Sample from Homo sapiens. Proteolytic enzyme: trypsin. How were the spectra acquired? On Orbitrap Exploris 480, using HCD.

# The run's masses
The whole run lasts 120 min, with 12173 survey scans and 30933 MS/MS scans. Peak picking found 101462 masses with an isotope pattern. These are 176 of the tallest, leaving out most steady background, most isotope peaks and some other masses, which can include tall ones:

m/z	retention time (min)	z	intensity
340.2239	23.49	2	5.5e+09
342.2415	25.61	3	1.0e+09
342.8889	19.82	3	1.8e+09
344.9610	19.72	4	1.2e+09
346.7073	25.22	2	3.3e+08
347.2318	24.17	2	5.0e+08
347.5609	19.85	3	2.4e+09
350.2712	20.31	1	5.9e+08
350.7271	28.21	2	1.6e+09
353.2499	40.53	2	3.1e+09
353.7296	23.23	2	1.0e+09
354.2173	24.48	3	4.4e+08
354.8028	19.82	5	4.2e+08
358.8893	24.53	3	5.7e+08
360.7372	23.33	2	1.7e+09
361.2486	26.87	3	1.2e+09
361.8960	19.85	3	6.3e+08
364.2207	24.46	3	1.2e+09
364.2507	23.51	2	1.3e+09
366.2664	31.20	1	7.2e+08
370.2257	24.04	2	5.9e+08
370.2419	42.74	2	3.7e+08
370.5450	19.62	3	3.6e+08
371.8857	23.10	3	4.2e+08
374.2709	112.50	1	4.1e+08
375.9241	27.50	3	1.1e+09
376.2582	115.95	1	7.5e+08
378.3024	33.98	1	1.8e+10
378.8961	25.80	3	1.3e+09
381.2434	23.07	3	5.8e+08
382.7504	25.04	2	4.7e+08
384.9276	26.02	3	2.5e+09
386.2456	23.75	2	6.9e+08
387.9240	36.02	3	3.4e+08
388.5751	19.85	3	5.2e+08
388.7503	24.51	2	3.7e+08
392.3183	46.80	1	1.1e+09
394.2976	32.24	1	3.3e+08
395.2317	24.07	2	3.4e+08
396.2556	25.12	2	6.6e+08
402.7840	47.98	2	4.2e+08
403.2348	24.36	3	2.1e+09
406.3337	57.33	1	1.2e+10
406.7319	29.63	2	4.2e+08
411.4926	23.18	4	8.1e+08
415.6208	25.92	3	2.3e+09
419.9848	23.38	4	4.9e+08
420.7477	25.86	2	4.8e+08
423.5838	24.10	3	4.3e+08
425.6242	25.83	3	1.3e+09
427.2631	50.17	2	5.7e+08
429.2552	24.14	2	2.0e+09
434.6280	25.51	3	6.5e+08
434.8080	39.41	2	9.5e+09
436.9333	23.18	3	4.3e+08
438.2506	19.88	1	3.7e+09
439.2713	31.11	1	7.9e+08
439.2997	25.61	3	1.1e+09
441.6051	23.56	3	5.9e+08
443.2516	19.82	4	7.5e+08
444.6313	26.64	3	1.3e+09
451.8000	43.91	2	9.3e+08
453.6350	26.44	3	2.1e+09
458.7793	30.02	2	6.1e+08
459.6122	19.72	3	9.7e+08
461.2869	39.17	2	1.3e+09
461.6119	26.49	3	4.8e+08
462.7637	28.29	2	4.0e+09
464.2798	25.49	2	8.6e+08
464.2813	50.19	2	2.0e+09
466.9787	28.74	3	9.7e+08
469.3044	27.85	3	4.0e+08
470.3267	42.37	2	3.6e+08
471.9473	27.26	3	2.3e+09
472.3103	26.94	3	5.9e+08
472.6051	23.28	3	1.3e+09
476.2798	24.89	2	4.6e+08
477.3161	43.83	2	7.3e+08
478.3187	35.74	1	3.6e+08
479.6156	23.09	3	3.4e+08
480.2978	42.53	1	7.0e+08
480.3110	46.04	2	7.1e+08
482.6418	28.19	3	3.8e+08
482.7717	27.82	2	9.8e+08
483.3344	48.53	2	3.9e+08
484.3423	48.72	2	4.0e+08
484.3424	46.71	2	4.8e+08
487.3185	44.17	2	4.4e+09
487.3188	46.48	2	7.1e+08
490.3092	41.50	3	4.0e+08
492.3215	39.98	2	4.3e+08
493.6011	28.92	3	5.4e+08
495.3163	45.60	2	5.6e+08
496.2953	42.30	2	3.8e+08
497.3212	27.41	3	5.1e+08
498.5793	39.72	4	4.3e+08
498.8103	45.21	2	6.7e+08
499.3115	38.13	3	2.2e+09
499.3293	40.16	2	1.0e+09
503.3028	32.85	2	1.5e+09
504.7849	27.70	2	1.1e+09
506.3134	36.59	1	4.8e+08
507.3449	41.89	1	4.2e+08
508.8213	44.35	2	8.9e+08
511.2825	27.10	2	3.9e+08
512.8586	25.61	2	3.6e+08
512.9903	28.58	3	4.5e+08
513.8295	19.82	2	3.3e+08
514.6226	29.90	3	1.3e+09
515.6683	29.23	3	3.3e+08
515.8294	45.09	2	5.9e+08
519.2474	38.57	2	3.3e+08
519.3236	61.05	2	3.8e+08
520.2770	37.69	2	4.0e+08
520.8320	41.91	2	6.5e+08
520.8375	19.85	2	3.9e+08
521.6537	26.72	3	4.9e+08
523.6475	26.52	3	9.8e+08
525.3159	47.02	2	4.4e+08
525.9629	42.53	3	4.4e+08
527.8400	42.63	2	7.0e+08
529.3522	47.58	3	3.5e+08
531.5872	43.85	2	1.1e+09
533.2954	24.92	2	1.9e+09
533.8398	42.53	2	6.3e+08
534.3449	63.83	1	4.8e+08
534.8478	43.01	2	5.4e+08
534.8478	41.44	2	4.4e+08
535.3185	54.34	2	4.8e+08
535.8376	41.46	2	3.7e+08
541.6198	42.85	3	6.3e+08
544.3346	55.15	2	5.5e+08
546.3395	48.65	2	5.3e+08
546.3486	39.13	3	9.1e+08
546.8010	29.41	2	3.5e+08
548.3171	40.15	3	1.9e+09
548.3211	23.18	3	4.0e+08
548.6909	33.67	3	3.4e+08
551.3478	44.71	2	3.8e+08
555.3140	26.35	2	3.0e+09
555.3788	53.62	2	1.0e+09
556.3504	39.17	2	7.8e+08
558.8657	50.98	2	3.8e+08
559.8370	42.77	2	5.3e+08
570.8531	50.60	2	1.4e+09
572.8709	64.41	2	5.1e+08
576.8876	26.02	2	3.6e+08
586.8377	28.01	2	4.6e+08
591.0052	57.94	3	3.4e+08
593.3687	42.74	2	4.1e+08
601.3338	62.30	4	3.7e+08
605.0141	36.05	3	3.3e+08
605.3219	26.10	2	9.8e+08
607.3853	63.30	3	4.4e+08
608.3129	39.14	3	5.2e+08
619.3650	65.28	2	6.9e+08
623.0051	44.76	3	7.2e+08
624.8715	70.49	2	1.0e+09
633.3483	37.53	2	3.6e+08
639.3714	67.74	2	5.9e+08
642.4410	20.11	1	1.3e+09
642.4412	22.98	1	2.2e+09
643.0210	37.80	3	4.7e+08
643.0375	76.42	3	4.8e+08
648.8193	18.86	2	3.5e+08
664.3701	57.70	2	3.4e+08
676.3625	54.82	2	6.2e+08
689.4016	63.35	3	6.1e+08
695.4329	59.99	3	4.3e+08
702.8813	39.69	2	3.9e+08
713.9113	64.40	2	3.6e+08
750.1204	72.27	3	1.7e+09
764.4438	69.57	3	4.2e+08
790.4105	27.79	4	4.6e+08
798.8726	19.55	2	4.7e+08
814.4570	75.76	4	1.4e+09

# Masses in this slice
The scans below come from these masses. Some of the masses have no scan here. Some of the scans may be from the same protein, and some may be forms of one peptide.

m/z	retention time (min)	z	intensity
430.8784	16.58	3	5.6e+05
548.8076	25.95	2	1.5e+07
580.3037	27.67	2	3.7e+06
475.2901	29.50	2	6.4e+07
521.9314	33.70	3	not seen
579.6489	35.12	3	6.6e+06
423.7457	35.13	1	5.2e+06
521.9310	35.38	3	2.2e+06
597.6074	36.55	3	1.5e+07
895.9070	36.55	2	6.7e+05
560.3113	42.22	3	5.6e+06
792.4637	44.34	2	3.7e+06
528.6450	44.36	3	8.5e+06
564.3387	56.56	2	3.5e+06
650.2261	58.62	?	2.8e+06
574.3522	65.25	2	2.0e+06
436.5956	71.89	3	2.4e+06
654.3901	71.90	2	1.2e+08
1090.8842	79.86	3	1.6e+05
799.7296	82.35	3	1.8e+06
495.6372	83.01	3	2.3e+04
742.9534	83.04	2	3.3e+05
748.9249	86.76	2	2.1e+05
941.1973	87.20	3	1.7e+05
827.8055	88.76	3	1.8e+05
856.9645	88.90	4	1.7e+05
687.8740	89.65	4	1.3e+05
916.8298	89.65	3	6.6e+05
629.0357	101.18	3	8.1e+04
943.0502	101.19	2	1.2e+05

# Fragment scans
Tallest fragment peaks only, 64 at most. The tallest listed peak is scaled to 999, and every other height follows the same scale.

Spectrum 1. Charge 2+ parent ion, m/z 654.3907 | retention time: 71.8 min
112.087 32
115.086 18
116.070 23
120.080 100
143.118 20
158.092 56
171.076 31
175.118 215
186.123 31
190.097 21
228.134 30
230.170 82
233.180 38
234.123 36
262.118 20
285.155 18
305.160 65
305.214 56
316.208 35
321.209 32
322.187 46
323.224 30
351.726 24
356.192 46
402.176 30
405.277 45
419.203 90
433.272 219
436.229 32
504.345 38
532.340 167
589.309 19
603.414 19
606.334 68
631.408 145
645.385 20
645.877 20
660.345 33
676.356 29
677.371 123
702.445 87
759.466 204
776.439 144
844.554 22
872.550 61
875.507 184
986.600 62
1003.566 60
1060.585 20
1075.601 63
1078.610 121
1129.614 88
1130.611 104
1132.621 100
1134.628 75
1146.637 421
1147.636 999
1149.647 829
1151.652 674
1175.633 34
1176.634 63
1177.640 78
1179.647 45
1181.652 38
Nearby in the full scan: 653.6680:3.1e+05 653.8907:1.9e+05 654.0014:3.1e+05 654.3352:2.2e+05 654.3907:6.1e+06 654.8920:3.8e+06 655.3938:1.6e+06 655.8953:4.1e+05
Putative IDs: {"(tmtpro)-QVVAGLNFR": 0.99}
Source protein: Kininogen-1 (KNG1, P01042)
Annotation: 175.118 -> y1 | 322.187 -> y2 | 436.229 -> y3 | 606.334 -> y5 | 677.371 -> y6 | 776.439 -> y7 | 875.507 -> y8 | 433.272 -> b1 | 532.340 -> b2 | 631.408 -> b3 | 702.445 -> b4 | 759.466 -> b5 | 872.550 -> b6 | 986.600 -> b7 | 158.092 -> y1-NH3 | 305.160 -> y2-NH3 | 419.203 -> y3-NH3 | 589.309 -> y5-NH3 | 660.345 -> y6-NH3 | 405.277 -> a1 | 504.345 -> a2 | 603.414 -> a3 | 844.554 -> a6 | 645.385 -> precursor-H2O++ | 645.877 -> precursor-NH3++ | 228.134 -> internal VAG | 285.155 -> internal GLN | 356.192 -> internal AGLN | 112.087 -> imm(R-NH3) | 120.080 -> imm(F) | 305.214 -> whole tag

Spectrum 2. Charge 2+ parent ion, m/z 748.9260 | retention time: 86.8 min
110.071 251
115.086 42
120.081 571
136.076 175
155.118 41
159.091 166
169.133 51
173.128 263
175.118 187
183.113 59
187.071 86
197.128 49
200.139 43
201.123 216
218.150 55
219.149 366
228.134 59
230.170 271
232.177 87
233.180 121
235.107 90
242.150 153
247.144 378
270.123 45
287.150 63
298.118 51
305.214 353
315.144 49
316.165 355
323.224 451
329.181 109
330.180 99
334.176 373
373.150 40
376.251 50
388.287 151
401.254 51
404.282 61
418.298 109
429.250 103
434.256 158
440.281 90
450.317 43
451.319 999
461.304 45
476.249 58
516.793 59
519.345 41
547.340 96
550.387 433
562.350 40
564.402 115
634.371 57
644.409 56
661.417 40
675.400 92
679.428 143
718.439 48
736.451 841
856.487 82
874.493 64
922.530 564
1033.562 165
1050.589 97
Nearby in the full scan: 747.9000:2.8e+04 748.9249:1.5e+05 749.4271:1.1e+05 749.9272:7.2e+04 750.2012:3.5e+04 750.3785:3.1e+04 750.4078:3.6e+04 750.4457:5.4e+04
Putative IDs: {"VFSLQWGEVK(tmtpro)": 0.99}
Source protein: Complement factor I (CFI, P05156)
Annotation: 451.319 -> y1 | 550.387 -> y2 | 679.428 -> y3 | 736.451 -> y4 | 922.530 -> y5 | 1050.589 -> y6 | 247.144 -> b2 | 334.176 -> b3 | 661.417 -> y3-H2O | 718.439 -> y4-H2O | 1033.562 -> y6-NH3 | 516.793 -> y6-H2O++ | 316.165 -> b3-H2O | 429.250 -> b4-H2O | 219.149 -> a2 | 173.128 -> internal SL-CO | 183.113 -> internal SL-H2O | 187.071 -> internal GE | 201.123 -> internal SL | 235.107 -> internal FS | 242.150 -> internal LQ | 287.150 -> internal QW-CO | 315.144 -> internal QW | 329.181 -> internal SLQ | 373.150 -> internal WGE | 476.249 -> internal FSLQ | 120.081 -> imm(F) | 159.091 -> imm(W) | 305.214 -> whole tag

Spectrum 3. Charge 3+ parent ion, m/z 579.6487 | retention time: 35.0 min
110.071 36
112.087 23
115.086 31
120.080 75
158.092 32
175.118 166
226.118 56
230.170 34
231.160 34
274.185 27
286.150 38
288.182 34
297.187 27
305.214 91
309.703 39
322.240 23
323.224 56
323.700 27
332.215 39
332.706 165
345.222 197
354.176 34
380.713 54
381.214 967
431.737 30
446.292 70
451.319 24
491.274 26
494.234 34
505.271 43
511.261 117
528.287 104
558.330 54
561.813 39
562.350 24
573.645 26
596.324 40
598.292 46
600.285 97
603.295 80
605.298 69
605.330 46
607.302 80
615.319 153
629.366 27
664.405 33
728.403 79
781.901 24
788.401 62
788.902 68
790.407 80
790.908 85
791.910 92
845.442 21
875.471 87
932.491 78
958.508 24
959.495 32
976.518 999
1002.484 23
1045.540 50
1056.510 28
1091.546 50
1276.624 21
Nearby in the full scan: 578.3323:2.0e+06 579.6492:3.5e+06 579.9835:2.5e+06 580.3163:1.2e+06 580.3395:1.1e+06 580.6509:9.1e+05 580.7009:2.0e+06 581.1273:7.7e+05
Putative IDs: {"(tmtpro)-RNAN(deam)TFISPQQR": 0.99}
Source protein: Matrix Gla protein (MGP, P08493)
Annotation: 175.118 -> y1 | 528.287 -> y4 | 615.319 -> y5 | 728.403 -> y6 | 875.471 -> y7 | 976.518 -> y8 | 1091.546 -> y9 | 1276.624 -> y11 | 231.160 -> b1++ | 288.182 -> b2++ | 323.700 -> b3++ | 381.214 -> b4++ | 431.737 -> b5++ | 505.271 -> b6++ | 561.813 -> b7++ | 605.330 -> b8++ | 158.092 -> y1-NH3 | 286.150 -> y2-NH3 | 511.261 -> y4-NH3 | 598.292 -> y5-NH3 | 958.508 -> y8-H2O | 959.495 -> y8-NH3 | 558.330 -> b2-NH3 | 629.366 -> b3-NH3 | 845.442 -> b5-NH3 | 596.324 -> b8-H2O++ | 573.645 -> precursor-H2O+++ | 226.118 -> internal PQ | 354.176 -> internal PQQ | 112.087 -> imm(R-NH3) | 120.080 -> imm(F) | 305.214 -> whole tag

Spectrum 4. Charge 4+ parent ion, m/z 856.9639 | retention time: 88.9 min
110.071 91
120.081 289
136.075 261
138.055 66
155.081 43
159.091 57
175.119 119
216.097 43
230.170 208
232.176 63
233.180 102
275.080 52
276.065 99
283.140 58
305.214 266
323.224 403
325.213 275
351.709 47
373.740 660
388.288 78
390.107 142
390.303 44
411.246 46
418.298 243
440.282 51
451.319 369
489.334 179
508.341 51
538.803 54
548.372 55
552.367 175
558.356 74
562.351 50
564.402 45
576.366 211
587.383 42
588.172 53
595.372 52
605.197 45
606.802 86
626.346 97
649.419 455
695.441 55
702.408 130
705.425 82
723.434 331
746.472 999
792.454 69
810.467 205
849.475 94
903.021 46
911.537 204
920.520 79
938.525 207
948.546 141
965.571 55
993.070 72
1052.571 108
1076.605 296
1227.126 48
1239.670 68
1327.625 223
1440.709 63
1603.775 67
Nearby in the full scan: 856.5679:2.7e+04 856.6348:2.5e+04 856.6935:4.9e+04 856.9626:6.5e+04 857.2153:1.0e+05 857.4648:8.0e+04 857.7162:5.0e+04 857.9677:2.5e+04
Putative IDs: {"(tmtpro)-IASFSQNC(cam)DIYPGK(tmtpro)DFVQPPTK(tmtpro)": 0.99}
Source protein: Kininogen-1 (KNG1, P01042)
Annotation: 451.319 -> y1 | 552.367 -> y2 | 649.419 -> y3 | 325.213 -> y3++ | 746.472 -> y4 | 373.740 -> y4++ | 911.537 -> y11++ | 993.070 -> y12++ | 418.298 -> b1 | 489.334 -> b2 | 576.366 -> b3 | 723.434 -> b4 | 810.467 -> b5 | 938.525 -> b6 | 1052.571 -> b7 | 1327.625 -> b9 | 1440.709 -> b10 | 1603.775 -> b11 | 903.021 -> y11-NH3++ | 558.356 -> b3-H2O | 705.425 -> b4-H2O | 792.454 -> b5-H2O | 920.520 -> b6-H2O | 390.303 -> a1 | 548.372 -> a3 | 695.441 -> a4 | 155.081 -> internal PG | 216.097 -> internal SQ | 275.080 -> internal NC(cam) | 276.065 -> internal C(cam)D | 390.107 -> internal NC(cam)D | 587.383 -> internal PGK(tmtpro) | 702.408 -> internal PGK(tmtpro)D | 849.475 -> internal PGK(tmtpro)DF | 948.546 -> internal PGK(tmtpro)DFV | 120.081 -> imm(F) | 136.075 -> imm(Y) | 305.214 -> whole tag

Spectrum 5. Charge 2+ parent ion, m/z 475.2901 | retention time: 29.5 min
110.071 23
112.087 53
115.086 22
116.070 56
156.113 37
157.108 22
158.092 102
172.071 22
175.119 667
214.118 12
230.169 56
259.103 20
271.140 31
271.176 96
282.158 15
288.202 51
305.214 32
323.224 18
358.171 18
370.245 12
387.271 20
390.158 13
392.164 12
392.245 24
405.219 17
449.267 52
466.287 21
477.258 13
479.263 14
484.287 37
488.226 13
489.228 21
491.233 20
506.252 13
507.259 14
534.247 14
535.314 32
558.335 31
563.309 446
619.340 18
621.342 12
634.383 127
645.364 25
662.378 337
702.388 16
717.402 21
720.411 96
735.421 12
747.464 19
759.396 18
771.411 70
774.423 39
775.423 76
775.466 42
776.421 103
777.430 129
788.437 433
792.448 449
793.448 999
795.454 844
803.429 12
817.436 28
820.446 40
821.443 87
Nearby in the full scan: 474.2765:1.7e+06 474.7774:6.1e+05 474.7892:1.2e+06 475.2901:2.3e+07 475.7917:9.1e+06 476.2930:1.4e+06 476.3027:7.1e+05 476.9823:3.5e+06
Putative IDs: {"(tmtpro)-SGGGVIR": 0.95}
Source protein: Schlafen family member 11 (SLFN11, Q7Z7L1) (or a close relative)
Annotation: 175.119 -> y1 | 288.202 -> y2 | 387.271 -> y3 | 558.335 -> y6 | 392.245 -> b1 | 449.267 -> b2 | 563.309 -> b4 | 662.378 -> b5 | 775.466 -> b6 | 157.108 -> y1-H2O | 158.092 -> y1-NH3 | 271.176 -> y2-NH3 | 370.245 -> y3-NH3 | 484.287 -> y5-NH3 | 535.314 -> a4 | 634.383 -> a5 | 747.464 -> a6 | 466.287 -> precursor-H2O++ | 172.071 -> internal GGG | 214.118 -> internal GGV | 271.140 -> internal GGGV | 112.087 -> imm(R-NH3) | 305.214 -> whole tag

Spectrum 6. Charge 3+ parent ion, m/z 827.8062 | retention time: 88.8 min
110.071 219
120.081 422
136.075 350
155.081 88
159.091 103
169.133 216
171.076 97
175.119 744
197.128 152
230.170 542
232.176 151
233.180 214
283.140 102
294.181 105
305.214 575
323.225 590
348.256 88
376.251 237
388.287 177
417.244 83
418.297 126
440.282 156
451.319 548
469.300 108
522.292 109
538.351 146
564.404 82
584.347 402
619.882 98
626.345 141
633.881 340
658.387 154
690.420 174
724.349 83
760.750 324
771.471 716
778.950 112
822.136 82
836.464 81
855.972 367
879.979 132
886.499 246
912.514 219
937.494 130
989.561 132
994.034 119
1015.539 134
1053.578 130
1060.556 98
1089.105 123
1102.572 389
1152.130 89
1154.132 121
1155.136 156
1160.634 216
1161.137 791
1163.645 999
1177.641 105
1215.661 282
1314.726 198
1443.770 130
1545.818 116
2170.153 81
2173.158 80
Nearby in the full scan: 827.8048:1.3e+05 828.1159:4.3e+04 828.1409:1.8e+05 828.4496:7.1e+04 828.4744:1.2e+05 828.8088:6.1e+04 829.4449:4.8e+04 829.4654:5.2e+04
Putative IDs: {"(tmtpro)-AEK(tmtpro)TEVLSEDLLQIER": 0.99}
Source protein: Rho GTPase-activating protein 17 (ARHGAP17, Q68EM7)
Annotation: 175.119 -> y1 | 417.244 -> y3 | 658.387 -> y5 | 771.471 -> y6 | 886.499 -> y7 | 1015.539 -> y8 | 1102.572 -> y9 | 1215.661 -> y10 | 1314.726 -> y11 | 1443.770 -> y12 | 1053.578 -> y15++ | 376.251 -> b1 | 469.300 -> b3++ | 584.347 -> b5++ | 633.881 -> b6++ | 690.420 -> b7++ | 855.972 -> b10++ | 912.514 -> b11++ | 348.256 -> a1 | 822.136 -> precursor-NH3+++ | 305.214 -> whole tag

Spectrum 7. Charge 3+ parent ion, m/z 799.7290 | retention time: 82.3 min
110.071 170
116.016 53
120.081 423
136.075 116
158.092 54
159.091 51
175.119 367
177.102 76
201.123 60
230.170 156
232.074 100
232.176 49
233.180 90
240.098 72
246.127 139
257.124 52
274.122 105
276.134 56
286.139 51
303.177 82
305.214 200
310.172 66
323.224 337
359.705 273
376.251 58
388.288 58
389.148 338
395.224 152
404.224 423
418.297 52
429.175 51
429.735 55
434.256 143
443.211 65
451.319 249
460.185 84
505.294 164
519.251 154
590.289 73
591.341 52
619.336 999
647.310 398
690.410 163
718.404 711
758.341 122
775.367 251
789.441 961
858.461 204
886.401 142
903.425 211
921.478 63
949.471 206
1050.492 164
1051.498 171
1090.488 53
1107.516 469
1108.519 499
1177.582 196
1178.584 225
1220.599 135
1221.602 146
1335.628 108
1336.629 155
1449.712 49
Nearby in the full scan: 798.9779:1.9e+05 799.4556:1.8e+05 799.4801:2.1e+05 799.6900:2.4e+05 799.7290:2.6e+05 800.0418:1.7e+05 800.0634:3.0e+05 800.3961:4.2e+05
Putative IDs: {"(tmtpro)-EANVAC(cam)LDLGFQQGADTQR": 0.99}
Source protein: Complement factor I (CFI, P05156)
Annotation: 175.119 -> y1 | 303.177 -> y2 | 404.224 -> y3 | 519.251 -> y4 | 590.289 -> y5 | 647.310 -> y6 | 775.367 -> y7 | 903.425 -> y8 | 1050.492 -> y9 | 1107.516 -> y10 | 1220.599 -> y11 | 1335.628 -> y12 | 434.256 -> b1 | 505.294 -> b2 | 619.336 -> b3 | 718.404 -> b4 | 789.441 -> b5 | 949.471 -> b6 | 1177.582 -> b8 | 158.092 -> y1-NH3 | 758.341 -> y7-NH3 | 886.401 -> y8-NH3 | 443.211 -> y8-H2O++ | 1090.488 -> y10-NH3 | 591.341 -> a3 | 690.410 -> a4 | 921.478 -> a6 | 232.074 -> internal AC(cam) | 246.127 -> internal C(cam)L-CO | 257.124 -> internal QQ | 274.122 -> internal C(cam)L | 276.134 -> internal FQ | 286.139 -> internal DLG | 389.148 -> internal C(cam)LD | 460.185 -> internal AC(cam)LD | 120.081 -> imm(F) | 305.214 -> whole tag | 1051.498 -> y9 iso1 | 1108.519 -> y10 iso1 | 1178.584 -> b8 iso1 | 1221.602 -> y11 iso1 | 1336.629 -> y12 iso1

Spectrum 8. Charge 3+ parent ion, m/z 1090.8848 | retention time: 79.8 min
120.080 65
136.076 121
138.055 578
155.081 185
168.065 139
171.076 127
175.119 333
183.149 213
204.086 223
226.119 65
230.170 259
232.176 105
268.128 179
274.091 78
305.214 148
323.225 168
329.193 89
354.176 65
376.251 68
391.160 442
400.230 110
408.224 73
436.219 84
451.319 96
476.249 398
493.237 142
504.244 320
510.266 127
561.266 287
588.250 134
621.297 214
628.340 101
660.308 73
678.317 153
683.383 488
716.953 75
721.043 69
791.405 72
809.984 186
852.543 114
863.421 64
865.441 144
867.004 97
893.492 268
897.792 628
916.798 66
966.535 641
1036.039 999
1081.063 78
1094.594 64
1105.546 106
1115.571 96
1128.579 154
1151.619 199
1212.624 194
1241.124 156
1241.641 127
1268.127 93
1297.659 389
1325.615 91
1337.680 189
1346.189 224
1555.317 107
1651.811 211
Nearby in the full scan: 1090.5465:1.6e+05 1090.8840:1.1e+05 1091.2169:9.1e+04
Putative IDs: unassigned

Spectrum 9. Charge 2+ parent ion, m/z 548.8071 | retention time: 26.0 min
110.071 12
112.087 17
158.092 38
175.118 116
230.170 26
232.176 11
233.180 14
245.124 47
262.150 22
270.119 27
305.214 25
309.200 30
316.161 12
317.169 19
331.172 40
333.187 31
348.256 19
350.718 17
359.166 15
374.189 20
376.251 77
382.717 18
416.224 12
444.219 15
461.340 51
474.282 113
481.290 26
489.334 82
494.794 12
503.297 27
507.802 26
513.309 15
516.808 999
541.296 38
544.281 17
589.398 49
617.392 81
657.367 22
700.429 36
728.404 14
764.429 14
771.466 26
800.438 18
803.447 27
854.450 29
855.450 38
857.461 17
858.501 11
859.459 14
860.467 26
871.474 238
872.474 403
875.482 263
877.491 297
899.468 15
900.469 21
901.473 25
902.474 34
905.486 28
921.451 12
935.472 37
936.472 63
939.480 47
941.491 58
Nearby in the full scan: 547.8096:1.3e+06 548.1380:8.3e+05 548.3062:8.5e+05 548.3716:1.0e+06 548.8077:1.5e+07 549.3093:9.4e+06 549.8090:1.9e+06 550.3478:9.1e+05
Putative IDs: {"(tmtpro)-AIQM(ox)ASR": 0.99}
Source protein: Pleckstrin (PLEK, P08567)
Annotation: 175.118 -> y1 | 262.150 -> y2 | 333.187 -> y3 | 376.251 -> b1 | 489.334 -> b2 | 617.392 -> b3 | 764.429 -> b4 | 158.092 -> y1-NH3 | 245.124 -> y2-NH3 | 316.161 -> y3-NH3 | 416.224 -> y4-CH4SO | 544.281 -> y5-CH4SO | 657.367 -> y6-CH4SO | 700.429 -> b4-CH4SO | 771.466 -> b5-CH4SO | 858.501 -> b6-CH4SO | 348.256 -> a1 | 461.340 -> a2 | 589.398 -> a3 | 516.808 -> precursor-CH4SO++ | 112.087 -> imm(R-NH3) | 305.214 -> whole tag

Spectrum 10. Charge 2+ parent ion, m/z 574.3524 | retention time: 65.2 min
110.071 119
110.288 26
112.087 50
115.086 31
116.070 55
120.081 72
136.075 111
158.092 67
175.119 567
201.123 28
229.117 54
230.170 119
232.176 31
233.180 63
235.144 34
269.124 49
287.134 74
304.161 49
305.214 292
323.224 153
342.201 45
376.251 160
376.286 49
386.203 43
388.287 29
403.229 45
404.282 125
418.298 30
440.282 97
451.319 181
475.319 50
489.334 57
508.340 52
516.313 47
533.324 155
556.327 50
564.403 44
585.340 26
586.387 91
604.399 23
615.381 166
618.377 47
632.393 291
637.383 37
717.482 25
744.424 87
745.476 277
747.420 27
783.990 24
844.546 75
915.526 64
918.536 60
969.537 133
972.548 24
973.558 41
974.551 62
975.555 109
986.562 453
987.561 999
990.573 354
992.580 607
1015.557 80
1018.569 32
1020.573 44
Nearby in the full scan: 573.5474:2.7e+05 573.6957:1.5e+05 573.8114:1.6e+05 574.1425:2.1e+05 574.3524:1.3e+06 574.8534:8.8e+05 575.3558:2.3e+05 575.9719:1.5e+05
Putative IDs: {"(tmtpro)-VEVLVER": 0.99}
Source protein: Lysyl oxidase homolog 2 (LOXL2, Q9Y4K0)
Annotation: 175.119 -> y1 | 304.161 -> y2 | 403.229 -> y3 | 516.313 -> y4 | 615.381 -> y5 | 744.424 -> y6 | 404.282 -> b1 | 533.324 -> b2 | 632.393 -> b3 | 745.476 -> b4 | 844.546 -> b5 | 158.092 -> y1-NH3 | 287.134 -> y2-NH3 | 386.203 -> y3-NH3 | 376.286 -> a1 | 604.399 -> a3 | 717.482 -> a4 | 342.201 -> internal EVL | 112.087 -> imm(R-NH3) | 305.214 -> whole tag

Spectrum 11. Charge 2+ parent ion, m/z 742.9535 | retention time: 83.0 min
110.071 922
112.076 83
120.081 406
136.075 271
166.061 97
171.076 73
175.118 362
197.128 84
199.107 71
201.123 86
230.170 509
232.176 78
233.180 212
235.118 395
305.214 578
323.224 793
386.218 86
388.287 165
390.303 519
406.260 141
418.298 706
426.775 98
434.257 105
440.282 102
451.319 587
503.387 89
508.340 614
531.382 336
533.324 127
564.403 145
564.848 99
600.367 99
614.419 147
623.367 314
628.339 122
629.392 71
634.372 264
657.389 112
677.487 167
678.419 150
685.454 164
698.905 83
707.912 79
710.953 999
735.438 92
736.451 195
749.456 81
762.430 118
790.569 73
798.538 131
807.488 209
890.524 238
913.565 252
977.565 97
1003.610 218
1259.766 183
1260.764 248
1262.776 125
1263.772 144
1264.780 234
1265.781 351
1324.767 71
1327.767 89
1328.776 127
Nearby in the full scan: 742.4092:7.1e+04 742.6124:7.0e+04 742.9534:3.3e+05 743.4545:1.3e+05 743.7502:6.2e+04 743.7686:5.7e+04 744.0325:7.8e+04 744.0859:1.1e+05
Putative IDs: {"(tmtpro)-ILM(ox)AIN(deam)GK(tmtpro)": 0.99}
Source protein: Membrane-associated progesterone receptor component 1 (PGRMC1, O00264)
Annotation: 451.319 -> y1 | 508.340 -> y2 | 623.367 -> y3 | 736.451 -> y4 | 807.488 -> y5 | 418.298 -> b1 | 531.382 -> b2 | 678.419 -> b3 | 749.456 -> b4 | 977.565 -> b6 | 890.524 -> y6-CH4SO | 1003.610 -> y7-CH4SO | 614.419 -> b3-CH4SO | 685.454 -> b4-CH4SO | 798.538 -> b5-CH4SO | 913.565 -> b6-CH4SO | 390.303 -> a1 | 503.387 -> a2 | 710.953 -> precursor-CH4SO++ | 305.214 -> whole tag

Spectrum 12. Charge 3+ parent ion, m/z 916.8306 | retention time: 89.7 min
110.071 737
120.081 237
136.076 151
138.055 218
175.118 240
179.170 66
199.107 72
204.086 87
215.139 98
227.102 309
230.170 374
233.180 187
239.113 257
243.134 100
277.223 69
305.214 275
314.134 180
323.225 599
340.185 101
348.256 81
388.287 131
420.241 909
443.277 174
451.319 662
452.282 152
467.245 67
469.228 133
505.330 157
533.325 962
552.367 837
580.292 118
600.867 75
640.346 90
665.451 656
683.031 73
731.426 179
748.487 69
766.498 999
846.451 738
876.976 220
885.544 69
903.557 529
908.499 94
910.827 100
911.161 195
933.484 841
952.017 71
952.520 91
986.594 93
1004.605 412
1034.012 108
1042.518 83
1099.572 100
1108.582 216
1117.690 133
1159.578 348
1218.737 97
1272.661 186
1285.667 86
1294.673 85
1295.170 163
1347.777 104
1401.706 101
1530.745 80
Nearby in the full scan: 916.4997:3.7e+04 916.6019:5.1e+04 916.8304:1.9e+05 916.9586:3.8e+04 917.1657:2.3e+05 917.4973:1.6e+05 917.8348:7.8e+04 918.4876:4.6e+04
Putative IDs: {"(tmtpro)-DIPTN(deam)SPELEETLTHTITK(tmtpro)": 0.99}
Source protein: Kininogen-1 (KNG1, P01042)
Annotation: 451.319 -> y1 | 552.367 -> y2 | 665.451 -> y3 | 766.498 -> y4 | 903.557 -> y5 | 452.282 -> y5++ | 1004.605 -> y6 | 1117.690 -> y7 | 1218.737 -> y8 | 1347.777 -> y9 | 908.499 -> y13++ | 952.017 -> y14++ | 1108.582 -> y17++ | 420.241 -> b1 | 533.325 -> b2 | 731.426 -> b4 | 846.451 -> b5 | 933.484 -> b6 | 1159.578 -> b8 | 1272.661 -> b9 | 1401.706 -> b10 | 1530.745 -> b11 | 1042.518 -> b16++ | 748.487 -> y4-H2O | 885.544 -> y5-H2O | 443.277 -> y5-H2O++ | 986.594 -> y6-H2O | 600.867 -> y8-H2O++ | 1099.572 -> y17-H2O++ | 1034.012 -> b16-NH3++ | 505.330 -> a2 | 910.827 -> precursor-H2O+++ | 911.161 -> precursor-NH3+++ | 199.107 -> internal PT | 215.139 -> internal TL | 227.102 -> internal PE | 239.113 -> internal TH | 243.134 -> internal EL | 314.134 -> internal PTN(deam) | 340.185 -> internal PEL | 469.228 -> internal PELE | 110.071 -> imm(H) | 305.214 -> whole tag | 952.520 -> y14++ iso1

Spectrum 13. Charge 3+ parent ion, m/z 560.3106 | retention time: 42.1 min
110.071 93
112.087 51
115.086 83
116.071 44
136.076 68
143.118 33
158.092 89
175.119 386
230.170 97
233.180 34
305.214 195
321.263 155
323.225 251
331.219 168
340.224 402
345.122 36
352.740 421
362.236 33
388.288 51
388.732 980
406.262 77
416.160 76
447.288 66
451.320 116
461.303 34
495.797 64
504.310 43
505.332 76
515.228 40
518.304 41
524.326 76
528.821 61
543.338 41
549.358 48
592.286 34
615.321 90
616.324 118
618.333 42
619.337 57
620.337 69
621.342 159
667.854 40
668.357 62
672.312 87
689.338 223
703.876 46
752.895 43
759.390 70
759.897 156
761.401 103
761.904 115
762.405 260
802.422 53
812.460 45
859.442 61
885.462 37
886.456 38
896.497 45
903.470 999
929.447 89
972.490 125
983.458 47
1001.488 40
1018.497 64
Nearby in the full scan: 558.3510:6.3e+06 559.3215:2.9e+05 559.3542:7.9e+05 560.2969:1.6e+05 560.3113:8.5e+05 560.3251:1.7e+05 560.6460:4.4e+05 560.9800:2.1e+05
Putative IDs: {"(tmtpro)-TVRDTLPSC(cam)AVR": 0.99}
Source protein: N-acetylmuramoyl-L-alanine amidase (PGLYRP2, Q96PD5)
Annotation: 175.119 -> y1 | 592.286 -> y5 | 689.338 -> y6 | 802.422 -> y7 | 903.470 -> y8 | 1018.497 -> y9 | 406.262 -> b1 | 505.332 -> b2 | 331.219 -> b3++ | 388.732 -> b4++ | 495.797 -> b6++ | 667.854 -> b9++ | 158.092 -> y1-NH3 | 672.312 -> y6-NH3 | 885.462 -> y8-H2O | 345.122 -> internal PSC(cam) | 416.160 -> internal PSC(cam)A | 515.228 -> internal PSC(cam)AV | 112.087 -> imm(R-NH3) | 305.214 -> whole tag | 668.357 -> b9++ iso1

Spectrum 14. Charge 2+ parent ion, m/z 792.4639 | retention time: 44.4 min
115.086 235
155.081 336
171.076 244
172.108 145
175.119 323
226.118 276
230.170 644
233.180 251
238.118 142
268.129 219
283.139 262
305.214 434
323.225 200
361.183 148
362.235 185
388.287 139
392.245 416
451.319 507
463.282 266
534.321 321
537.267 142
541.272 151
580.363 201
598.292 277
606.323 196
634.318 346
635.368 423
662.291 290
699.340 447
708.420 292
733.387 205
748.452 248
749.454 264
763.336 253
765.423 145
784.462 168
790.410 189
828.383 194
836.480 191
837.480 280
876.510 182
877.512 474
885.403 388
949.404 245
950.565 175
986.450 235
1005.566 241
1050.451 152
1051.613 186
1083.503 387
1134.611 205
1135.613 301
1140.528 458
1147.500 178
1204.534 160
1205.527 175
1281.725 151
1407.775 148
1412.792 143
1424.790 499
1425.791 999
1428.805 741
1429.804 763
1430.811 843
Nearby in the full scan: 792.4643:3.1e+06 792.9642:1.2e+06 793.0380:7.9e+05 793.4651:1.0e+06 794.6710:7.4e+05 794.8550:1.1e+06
Putative IDs: {"(tmtpro)-SAATLQQEK(tmtpro)": 0.99}
Source protein: Fibulin-1 (FBLN1, P23142)
Annotation: 451.319 -> y1 | 580.363 -> y2 | 708.420 -> y3 | 836.480 -> y4 | 392.245 -> b1 | 463.282 -> b2 | 534.321 -> b3 | 635.368 -> b4 | 748.452 -> b5 | 876.510 -> b6 | 305.214 -> whole tag

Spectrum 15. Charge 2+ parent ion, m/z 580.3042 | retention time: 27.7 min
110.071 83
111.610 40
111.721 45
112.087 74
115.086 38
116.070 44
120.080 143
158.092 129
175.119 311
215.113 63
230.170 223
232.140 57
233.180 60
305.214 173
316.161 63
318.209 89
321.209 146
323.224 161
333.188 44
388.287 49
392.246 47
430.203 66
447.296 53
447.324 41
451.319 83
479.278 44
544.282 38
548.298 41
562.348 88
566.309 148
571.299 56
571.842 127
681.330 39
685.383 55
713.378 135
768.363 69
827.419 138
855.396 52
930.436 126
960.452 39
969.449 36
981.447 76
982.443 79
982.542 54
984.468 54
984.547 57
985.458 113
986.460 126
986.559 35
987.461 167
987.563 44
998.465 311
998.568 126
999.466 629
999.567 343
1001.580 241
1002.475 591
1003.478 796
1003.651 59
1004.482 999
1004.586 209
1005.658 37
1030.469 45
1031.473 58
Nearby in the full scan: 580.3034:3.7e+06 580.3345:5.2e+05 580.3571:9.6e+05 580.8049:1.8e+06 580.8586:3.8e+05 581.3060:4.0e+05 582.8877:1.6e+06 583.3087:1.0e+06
Putative IDs: {"(tmtpro)-SSSFNTGR": 0.99}
Source protein: GDP-mannose 4,6 dehydratase (GMDS, O60547)
Annotation: 175.119 -> y1 | 232.140 -> y2 | 333.188 -> y3 | 681.330 -> y6 | 768.363 -> y7 | 392.246 -> b1 | 479.278 -> b2 | 566.309 -> b3 | 713.378 -> b4 | 827.419 -> b5 | 158.092 -> y1-NH3 | 215.113 -> y2-NH3 | 316.161 -> y3-NH3 | 430.203 -> y4-NH3 | 548.298 -> b3-H2O | 685.383 -> a4 | 571.299 -> precursor-H2O++ | 112.087 -> imm(R-NH3) | 120.080 -> imm(F) | 305.214 -> whole tag

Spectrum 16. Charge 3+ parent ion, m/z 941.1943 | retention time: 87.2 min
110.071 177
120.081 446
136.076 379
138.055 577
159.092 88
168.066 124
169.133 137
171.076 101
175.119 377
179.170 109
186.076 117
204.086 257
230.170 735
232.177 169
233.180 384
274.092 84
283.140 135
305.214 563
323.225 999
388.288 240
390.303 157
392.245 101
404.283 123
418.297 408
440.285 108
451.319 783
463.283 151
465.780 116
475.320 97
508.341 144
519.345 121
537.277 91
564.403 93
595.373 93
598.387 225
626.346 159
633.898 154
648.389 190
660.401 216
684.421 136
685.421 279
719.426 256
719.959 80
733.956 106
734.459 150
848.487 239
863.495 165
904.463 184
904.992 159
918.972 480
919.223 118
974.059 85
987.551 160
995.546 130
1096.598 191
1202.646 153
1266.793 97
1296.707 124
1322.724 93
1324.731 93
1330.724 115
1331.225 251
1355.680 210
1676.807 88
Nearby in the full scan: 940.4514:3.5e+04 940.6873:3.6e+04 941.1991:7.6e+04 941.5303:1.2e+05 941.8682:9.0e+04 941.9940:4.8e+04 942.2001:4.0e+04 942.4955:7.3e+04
Putative IDs: no peptide assigned

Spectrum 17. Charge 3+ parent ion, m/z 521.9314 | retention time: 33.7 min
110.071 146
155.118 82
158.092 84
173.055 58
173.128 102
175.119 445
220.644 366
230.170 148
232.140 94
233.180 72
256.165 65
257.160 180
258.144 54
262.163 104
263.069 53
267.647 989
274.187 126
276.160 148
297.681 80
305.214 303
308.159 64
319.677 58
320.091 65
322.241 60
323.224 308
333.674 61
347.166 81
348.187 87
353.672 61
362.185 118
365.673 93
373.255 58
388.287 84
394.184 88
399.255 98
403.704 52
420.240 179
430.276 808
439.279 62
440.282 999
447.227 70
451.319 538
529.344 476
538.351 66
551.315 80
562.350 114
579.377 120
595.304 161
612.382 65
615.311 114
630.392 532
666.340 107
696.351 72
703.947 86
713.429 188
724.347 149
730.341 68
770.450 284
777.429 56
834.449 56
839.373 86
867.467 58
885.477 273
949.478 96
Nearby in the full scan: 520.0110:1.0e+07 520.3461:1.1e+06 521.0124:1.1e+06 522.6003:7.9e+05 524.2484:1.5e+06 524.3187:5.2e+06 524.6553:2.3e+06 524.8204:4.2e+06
Putative IDs: {"(tmtpro)-YM(ox)DGM(ox)TVGVVR": 0.99}
Source protein: Fibulin-1 (FBLN1, P23142)
Annotation: 175.119 -> y1 | 274.187 -> y2 | 373.255 -> y3 | 430.276 -> y4 | 529.344 -> y5 | 630.392 -> y6 | 777.429 -> y7 | 834.449 -> y8 | 949.478 -> y9 | 615.311 -> b2 | 730.341 -> b3 | 158.092 -> y1-NH3 | 257.160 -> y2-NH3 | 612.382 -> y6-H2O | 713.429 -> y7-CH4SO | 770.450 -> y8-CH4SO | 885.477 -> y9-CH4SO | 551.315 -> b2-CH4SO | 666.340 -> b3-CH4SO | 440.282 -> a1 | 256.165 -> internal VGV | 258.144 -> internal TVG | 320.091 -> internal M(ox)DG | 305.214 -> whole tag

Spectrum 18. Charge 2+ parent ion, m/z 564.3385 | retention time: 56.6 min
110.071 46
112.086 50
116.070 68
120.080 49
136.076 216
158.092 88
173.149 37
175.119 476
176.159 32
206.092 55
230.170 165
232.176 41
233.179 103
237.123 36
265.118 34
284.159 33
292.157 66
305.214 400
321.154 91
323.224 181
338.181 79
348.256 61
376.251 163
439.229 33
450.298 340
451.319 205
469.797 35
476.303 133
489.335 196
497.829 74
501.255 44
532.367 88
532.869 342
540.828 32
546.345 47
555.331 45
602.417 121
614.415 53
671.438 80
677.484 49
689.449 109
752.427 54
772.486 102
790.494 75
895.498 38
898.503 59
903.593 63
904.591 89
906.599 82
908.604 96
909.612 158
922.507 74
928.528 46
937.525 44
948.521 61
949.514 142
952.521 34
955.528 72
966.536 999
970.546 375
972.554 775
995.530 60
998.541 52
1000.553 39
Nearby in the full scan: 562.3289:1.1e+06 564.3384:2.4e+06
Putative IDs: {"(tmtpro)-AILSTYR": 0.99}
Source protein: Lysyl oxidase homolog 2 (LOXL2, Q9Y4K0)
Annotation: 175.119 -> y1 | 338.181 -> y2 | 439.229 -> y3 | 752.427 -> y6 | 376.251 -> b1 | 489.335 -> b2 | 602.417 -> b3 | 689.449 -> b4 | 790.494 -> b5 | 158.092 -> y1-NH3 | 321.154 -> y2-NH3 | 671.438 -> b4-H2O | 772.486 -> b5-H2O | 348.256 -> a1 | 555.331 -> precursor-H2O++ | 112.086 -> imm(R-NH3) | 136.076 -> imm(Y) | 305.214 -> whole tag

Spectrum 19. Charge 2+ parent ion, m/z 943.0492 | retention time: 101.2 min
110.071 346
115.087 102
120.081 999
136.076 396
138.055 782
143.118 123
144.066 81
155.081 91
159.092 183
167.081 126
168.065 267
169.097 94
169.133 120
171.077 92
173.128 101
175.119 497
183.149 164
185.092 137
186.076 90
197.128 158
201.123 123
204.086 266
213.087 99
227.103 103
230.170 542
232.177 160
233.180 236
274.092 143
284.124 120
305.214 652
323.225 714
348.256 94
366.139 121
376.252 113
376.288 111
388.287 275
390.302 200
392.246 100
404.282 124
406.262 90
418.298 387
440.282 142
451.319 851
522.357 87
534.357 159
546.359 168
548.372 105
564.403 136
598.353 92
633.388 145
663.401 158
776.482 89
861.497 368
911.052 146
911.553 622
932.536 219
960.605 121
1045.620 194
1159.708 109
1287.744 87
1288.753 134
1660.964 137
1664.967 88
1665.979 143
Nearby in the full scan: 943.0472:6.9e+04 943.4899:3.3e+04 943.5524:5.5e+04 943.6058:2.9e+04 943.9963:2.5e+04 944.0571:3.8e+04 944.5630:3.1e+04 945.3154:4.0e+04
Putative IDs: {"(tmtpro)-LQSLDALLEM(ox)K(tmtpro)": 0.99}
Source protein: Formin-like protein 1 (FMNL1, O95466)
Annotation: 451.319 -> y1 | 598.353 -> y2 | 418.298 -> b1 | 546.359 -> b2 | 633.388 -> b3 | 861.497 -> b5 | 932.536 -> b6 | 1045.620 -> b7 | 1287.744 -> b9 | 534.357 -> y2-CH4SO | 663.401 -> y3-CH4SO | 776.482 -> y4-CH4SO | 960.605 -> y6-CH4SO | 390.302 -> a1 | 911.052 -> precursor-CH4SO++ | 305.214 -> whole tag | 1288.753 -> b9 iso1

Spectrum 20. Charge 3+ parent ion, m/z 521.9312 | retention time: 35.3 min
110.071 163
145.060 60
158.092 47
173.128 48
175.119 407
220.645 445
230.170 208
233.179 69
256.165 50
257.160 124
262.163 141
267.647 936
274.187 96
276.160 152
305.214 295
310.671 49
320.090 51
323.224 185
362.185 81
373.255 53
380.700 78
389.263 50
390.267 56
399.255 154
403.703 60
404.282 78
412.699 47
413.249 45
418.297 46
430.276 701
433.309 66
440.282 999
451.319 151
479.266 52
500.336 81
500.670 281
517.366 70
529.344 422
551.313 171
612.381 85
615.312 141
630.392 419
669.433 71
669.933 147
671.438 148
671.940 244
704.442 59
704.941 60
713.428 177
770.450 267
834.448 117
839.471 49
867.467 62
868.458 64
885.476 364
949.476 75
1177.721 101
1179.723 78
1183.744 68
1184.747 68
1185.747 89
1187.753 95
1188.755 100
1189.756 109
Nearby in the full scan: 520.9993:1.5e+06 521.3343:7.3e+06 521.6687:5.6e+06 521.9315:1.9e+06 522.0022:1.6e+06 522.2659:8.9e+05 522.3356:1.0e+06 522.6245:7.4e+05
Same precursor as scan 17, but 2 min later. Shared peaks include scan 17's y1, y2, y3, y4, y5, y6, y8 and y9.
Putative IDs: {"(tmtpro)-YM(ox)DGM(ox)TVGVVR": 0.99}
Source protein: Fibulin-1 (FBLN1, P23142)
Annotation: 175.119 -> y1 | 274.187 -> y2 | 373.255 -> y3 | 430.276 -> y4 | 529.344 -> y5 | 630.392 -> y6 | 834.448 -> y8 | 949.476 -> y9 | 615.312 -> b2 | 158.092 -> y1-NH3 | 257.160 -> y2-NH3 | 413.249 -> y4-NH3 | 612.381 -> y6-H2O | 713.428 -> y7-CH4SO | 380.700 -> y7-NH3++ | 770.450 -> y8-CH4SO | 885.476 -> y9-CH4SO | 551.313 -> b2-CH4SO | 440.282 -> a1 | 256.165 -> internal VGV | 320.090 -> internal M(ox)DG | 305.214 -> whole tag

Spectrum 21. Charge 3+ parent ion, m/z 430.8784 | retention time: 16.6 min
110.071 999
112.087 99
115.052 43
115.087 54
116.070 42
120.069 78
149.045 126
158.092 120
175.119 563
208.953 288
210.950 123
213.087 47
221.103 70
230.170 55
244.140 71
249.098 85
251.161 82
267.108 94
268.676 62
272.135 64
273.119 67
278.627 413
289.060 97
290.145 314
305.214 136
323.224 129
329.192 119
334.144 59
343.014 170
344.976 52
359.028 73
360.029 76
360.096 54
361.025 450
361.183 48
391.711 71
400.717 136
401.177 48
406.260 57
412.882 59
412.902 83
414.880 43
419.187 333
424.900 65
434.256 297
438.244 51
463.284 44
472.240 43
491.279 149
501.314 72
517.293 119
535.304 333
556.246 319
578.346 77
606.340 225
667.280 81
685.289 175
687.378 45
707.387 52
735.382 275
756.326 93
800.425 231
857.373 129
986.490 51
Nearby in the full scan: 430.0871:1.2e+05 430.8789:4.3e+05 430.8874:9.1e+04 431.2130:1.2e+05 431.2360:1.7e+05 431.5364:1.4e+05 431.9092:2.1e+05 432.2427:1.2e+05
Putative IDs: {"(tmtpro)-ETAEHEN(deam)R": 0.99}
Source protein: Equilibrative nucleobase transporter 1 (SLC43A3, Q8NBI5)
Annotation: 175.119 -> y1 | 290.145 -> y2 | 419.187 -> y3 | 556.246 -> y4 | 278.627 -> y4++ | 685.289 -> y5 | 756.326 -> y6 | 857.373 -> y7 | 434.256 -> b1 | 535.304 -> b2 | 606.340 -> b3 | 735.382 -> b4 | 158.092 -> y1-NH3 | 272.135 -> y2-H2O | 273.119 -> y2-NH3 | 401.177 -> y3-H2O | 667.280 -> y5-H2O | 334.144 -> y5-H2O++ | 517.293 -> b2-H2O | 406.260 -> a1 | 578.346 -> a3 | 707.387 -> a4 | 249.098 -> internal EH-H2O | 267.108 -> internal EH | 110.071 -> imm(H) | 112.087 -> imm(R-NH3) | 305.214 -> whole tag

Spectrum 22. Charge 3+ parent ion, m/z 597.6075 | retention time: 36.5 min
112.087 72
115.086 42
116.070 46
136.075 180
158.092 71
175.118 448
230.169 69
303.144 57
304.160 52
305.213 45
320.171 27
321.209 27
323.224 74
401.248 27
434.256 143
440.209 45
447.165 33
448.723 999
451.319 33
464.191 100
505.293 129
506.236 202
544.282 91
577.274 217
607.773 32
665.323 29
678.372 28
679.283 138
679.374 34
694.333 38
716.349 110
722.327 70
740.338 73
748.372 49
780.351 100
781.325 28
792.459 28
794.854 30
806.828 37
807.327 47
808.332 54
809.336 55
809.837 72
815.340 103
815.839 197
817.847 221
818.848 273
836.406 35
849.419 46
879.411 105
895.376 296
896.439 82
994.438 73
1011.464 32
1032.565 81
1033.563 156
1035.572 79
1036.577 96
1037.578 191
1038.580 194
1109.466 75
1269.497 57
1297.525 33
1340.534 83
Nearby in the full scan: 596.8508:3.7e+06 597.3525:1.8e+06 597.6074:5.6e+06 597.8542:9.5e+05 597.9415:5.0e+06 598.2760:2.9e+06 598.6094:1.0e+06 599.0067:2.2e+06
Putative IDs: {"(tmtpro)-EAC(cam)DDYRLC(cam)ER": 0.99}
Source protein: Matrix Gla protein (MGP, P08493)
Annotation: 175.118 -> y1 | 304.160 -> y2 | 464.191 -> y3 | 577.274 -> y4 | 896.439 -> y6 | 448.723 -> y6++ | 1011.464 -> y7 | 506.236 -> y7++ | 679.283 -> y10++ | 434.256 -> b1 | 505.293 -> b2 | 665.323 -> b3 | 780.351 -> b4 | 895.376 -> b5 | 607.773 -> b7++ | 158.092 -> y1-NH3 | 447.165 -> y3-NH3 | 716.349 -> y5-NH3 | 879.411 -> y6-NH3 | 440.209 -> y6-NH3++ | 994.438 -> y7-NH3 | 1109.466 -> y8-NH3 | 1269.497 -> y9-NH3 | 1340.534 -> y10-NH3 | 320.171 -> internal YR | 112.087 -> imm(R-NH3) | 136.075 -> imm(Y) | 305.213 -> whole tag

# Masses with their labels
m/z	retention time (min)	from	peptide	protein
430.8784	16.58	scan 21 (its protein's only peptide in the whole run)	(tmtpro)-ETAEHEN(deam)R	SLC43A3 (rests on one peptide)
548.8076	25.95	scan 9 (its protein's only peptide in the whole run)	(tmtpro)-AIQM(ox)ASR	PLEK (rests on one peptide)
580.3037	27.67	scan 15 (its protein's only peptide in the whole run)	(tmtpro)-SSSFNTGR	GMDS (rests on one peptide)
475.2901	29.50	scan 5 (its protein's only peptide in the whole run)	(tmtpro)-SGGGVIR	SLFN11 (or a close relative) (rests on one peptide)
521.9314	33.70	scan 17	(tmtpro)-YM(ox)DGM(ox)TVGVVR	FBLN1
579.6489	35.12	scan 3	(tmtpro)-RNAN(deam)TFISPQQR	MGP
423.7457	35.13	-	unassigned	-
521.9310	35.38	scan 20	(tmtpro)-YM(ox)DGM(ox)TVGVVR	FBLN1
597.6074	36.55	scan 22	(tmtpro)-EAC(cam)DDYRLC(cam)ER	MGP
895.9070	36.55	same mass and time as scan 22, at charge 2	(tmtpro)-EAC(cam)DDYRLC(cam)ER	MGP
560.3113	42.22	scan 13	(tmtpro)-TVRDTLPSC(cam)AVR	PGLYRP2
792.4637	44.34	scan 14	(tmtpro)-SAATLQQEK(tmtpro)	FBLN1
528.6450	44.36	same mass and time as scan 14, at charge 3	(tmtpro)-SAATLQQEK(tmtpro)	FBLN1
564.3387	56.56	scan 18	(tmtpro)-AILSTYR	LOXL2
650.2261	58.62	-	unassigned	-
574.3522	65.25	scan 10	(tmtpro)-VEVLVER	LOXL2
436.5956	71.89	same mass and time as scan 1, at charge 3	(tmtpro)-QVVAGLNFR	KNG1
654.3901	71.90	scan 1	(tmtpro)-QVVAGLNFR	KNG1
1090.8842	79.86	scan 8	unassigned	-
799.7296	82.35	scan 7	(tmtpro)-EANVAC(cam)LDLGFQQGADTQR	CFI
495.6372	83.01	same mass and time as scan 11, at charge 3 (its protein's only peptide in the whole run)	(tmtpro)-ILM(ox)AIN(deam)GK(tmtpro)	PGRMC1 (rests on one peptide)
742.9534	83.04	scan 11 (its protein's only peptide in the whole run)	(tmtpro)-ILM(ox)AIN(deam)GK(tmtpro)	PGRMC1 (rests on one peptide)
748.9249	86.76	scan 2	VFSLQWGEVK(tmtpro)	CFI
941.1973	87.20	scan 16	unassigned	-
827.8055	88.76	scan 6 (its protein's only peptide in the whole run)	(tmtpro)-AEK(tmtpro)TEVLSEDLLQIER	ARHGAP17 (rests on one peptide)
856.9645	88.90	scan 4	(tmtpro)-IASFSQNC(cam)DIYPGK(tmtpro)DFVQPPTK(tmtpro)	KNG1
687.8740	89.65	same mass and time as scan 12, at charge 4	(tmtpro)-DIPTN(deam)SPELEETLTHTITK(tmtpro)	KNG1
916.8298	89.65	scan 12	(tmtpro)-DIPTN(deam)SPELEETLTHTITK(tmtpro)	KNG1
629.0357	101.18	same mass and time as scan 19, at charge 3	(tmtpro)-LQSLDALLEM(ox)K(tmtpro)	FMNL1
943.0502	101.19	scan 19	(tmtpro)-LQSLDALLEM(ox)K(tmtpro)	FMNL1

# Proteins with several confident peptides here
- Scans 1, 4 and 12: 3 peptides of Kininogen-1 (KNG1, P01042). These scans cover residues 188-196, 241-262 and 270-288 of its 644 residues.
- Scans 2 and 7: 2 peptides of Complement factor I (CFI, P05156). These scans cover residues 149-167 and 481-490 of its 583 residues.
- Scans 3 and 22: 2 peptides of Matrix Gla protein (MGP, P08493). These scans cover residues 38-49 and 71-81 of its 103 residues.
- Scans 10 and 18: 2 peptides of Lysyl oxidase homolog 2 (LOXL2, Q9Y4K0). These scans cover residues 190-196 and 448-454 of its 774 residues.
- Scans 14, 17 and 20: 2 peptides of Fibulin-1 (FBLN1, P23142). These scans cover residues 563-571 and 651-661 of its 703 residues.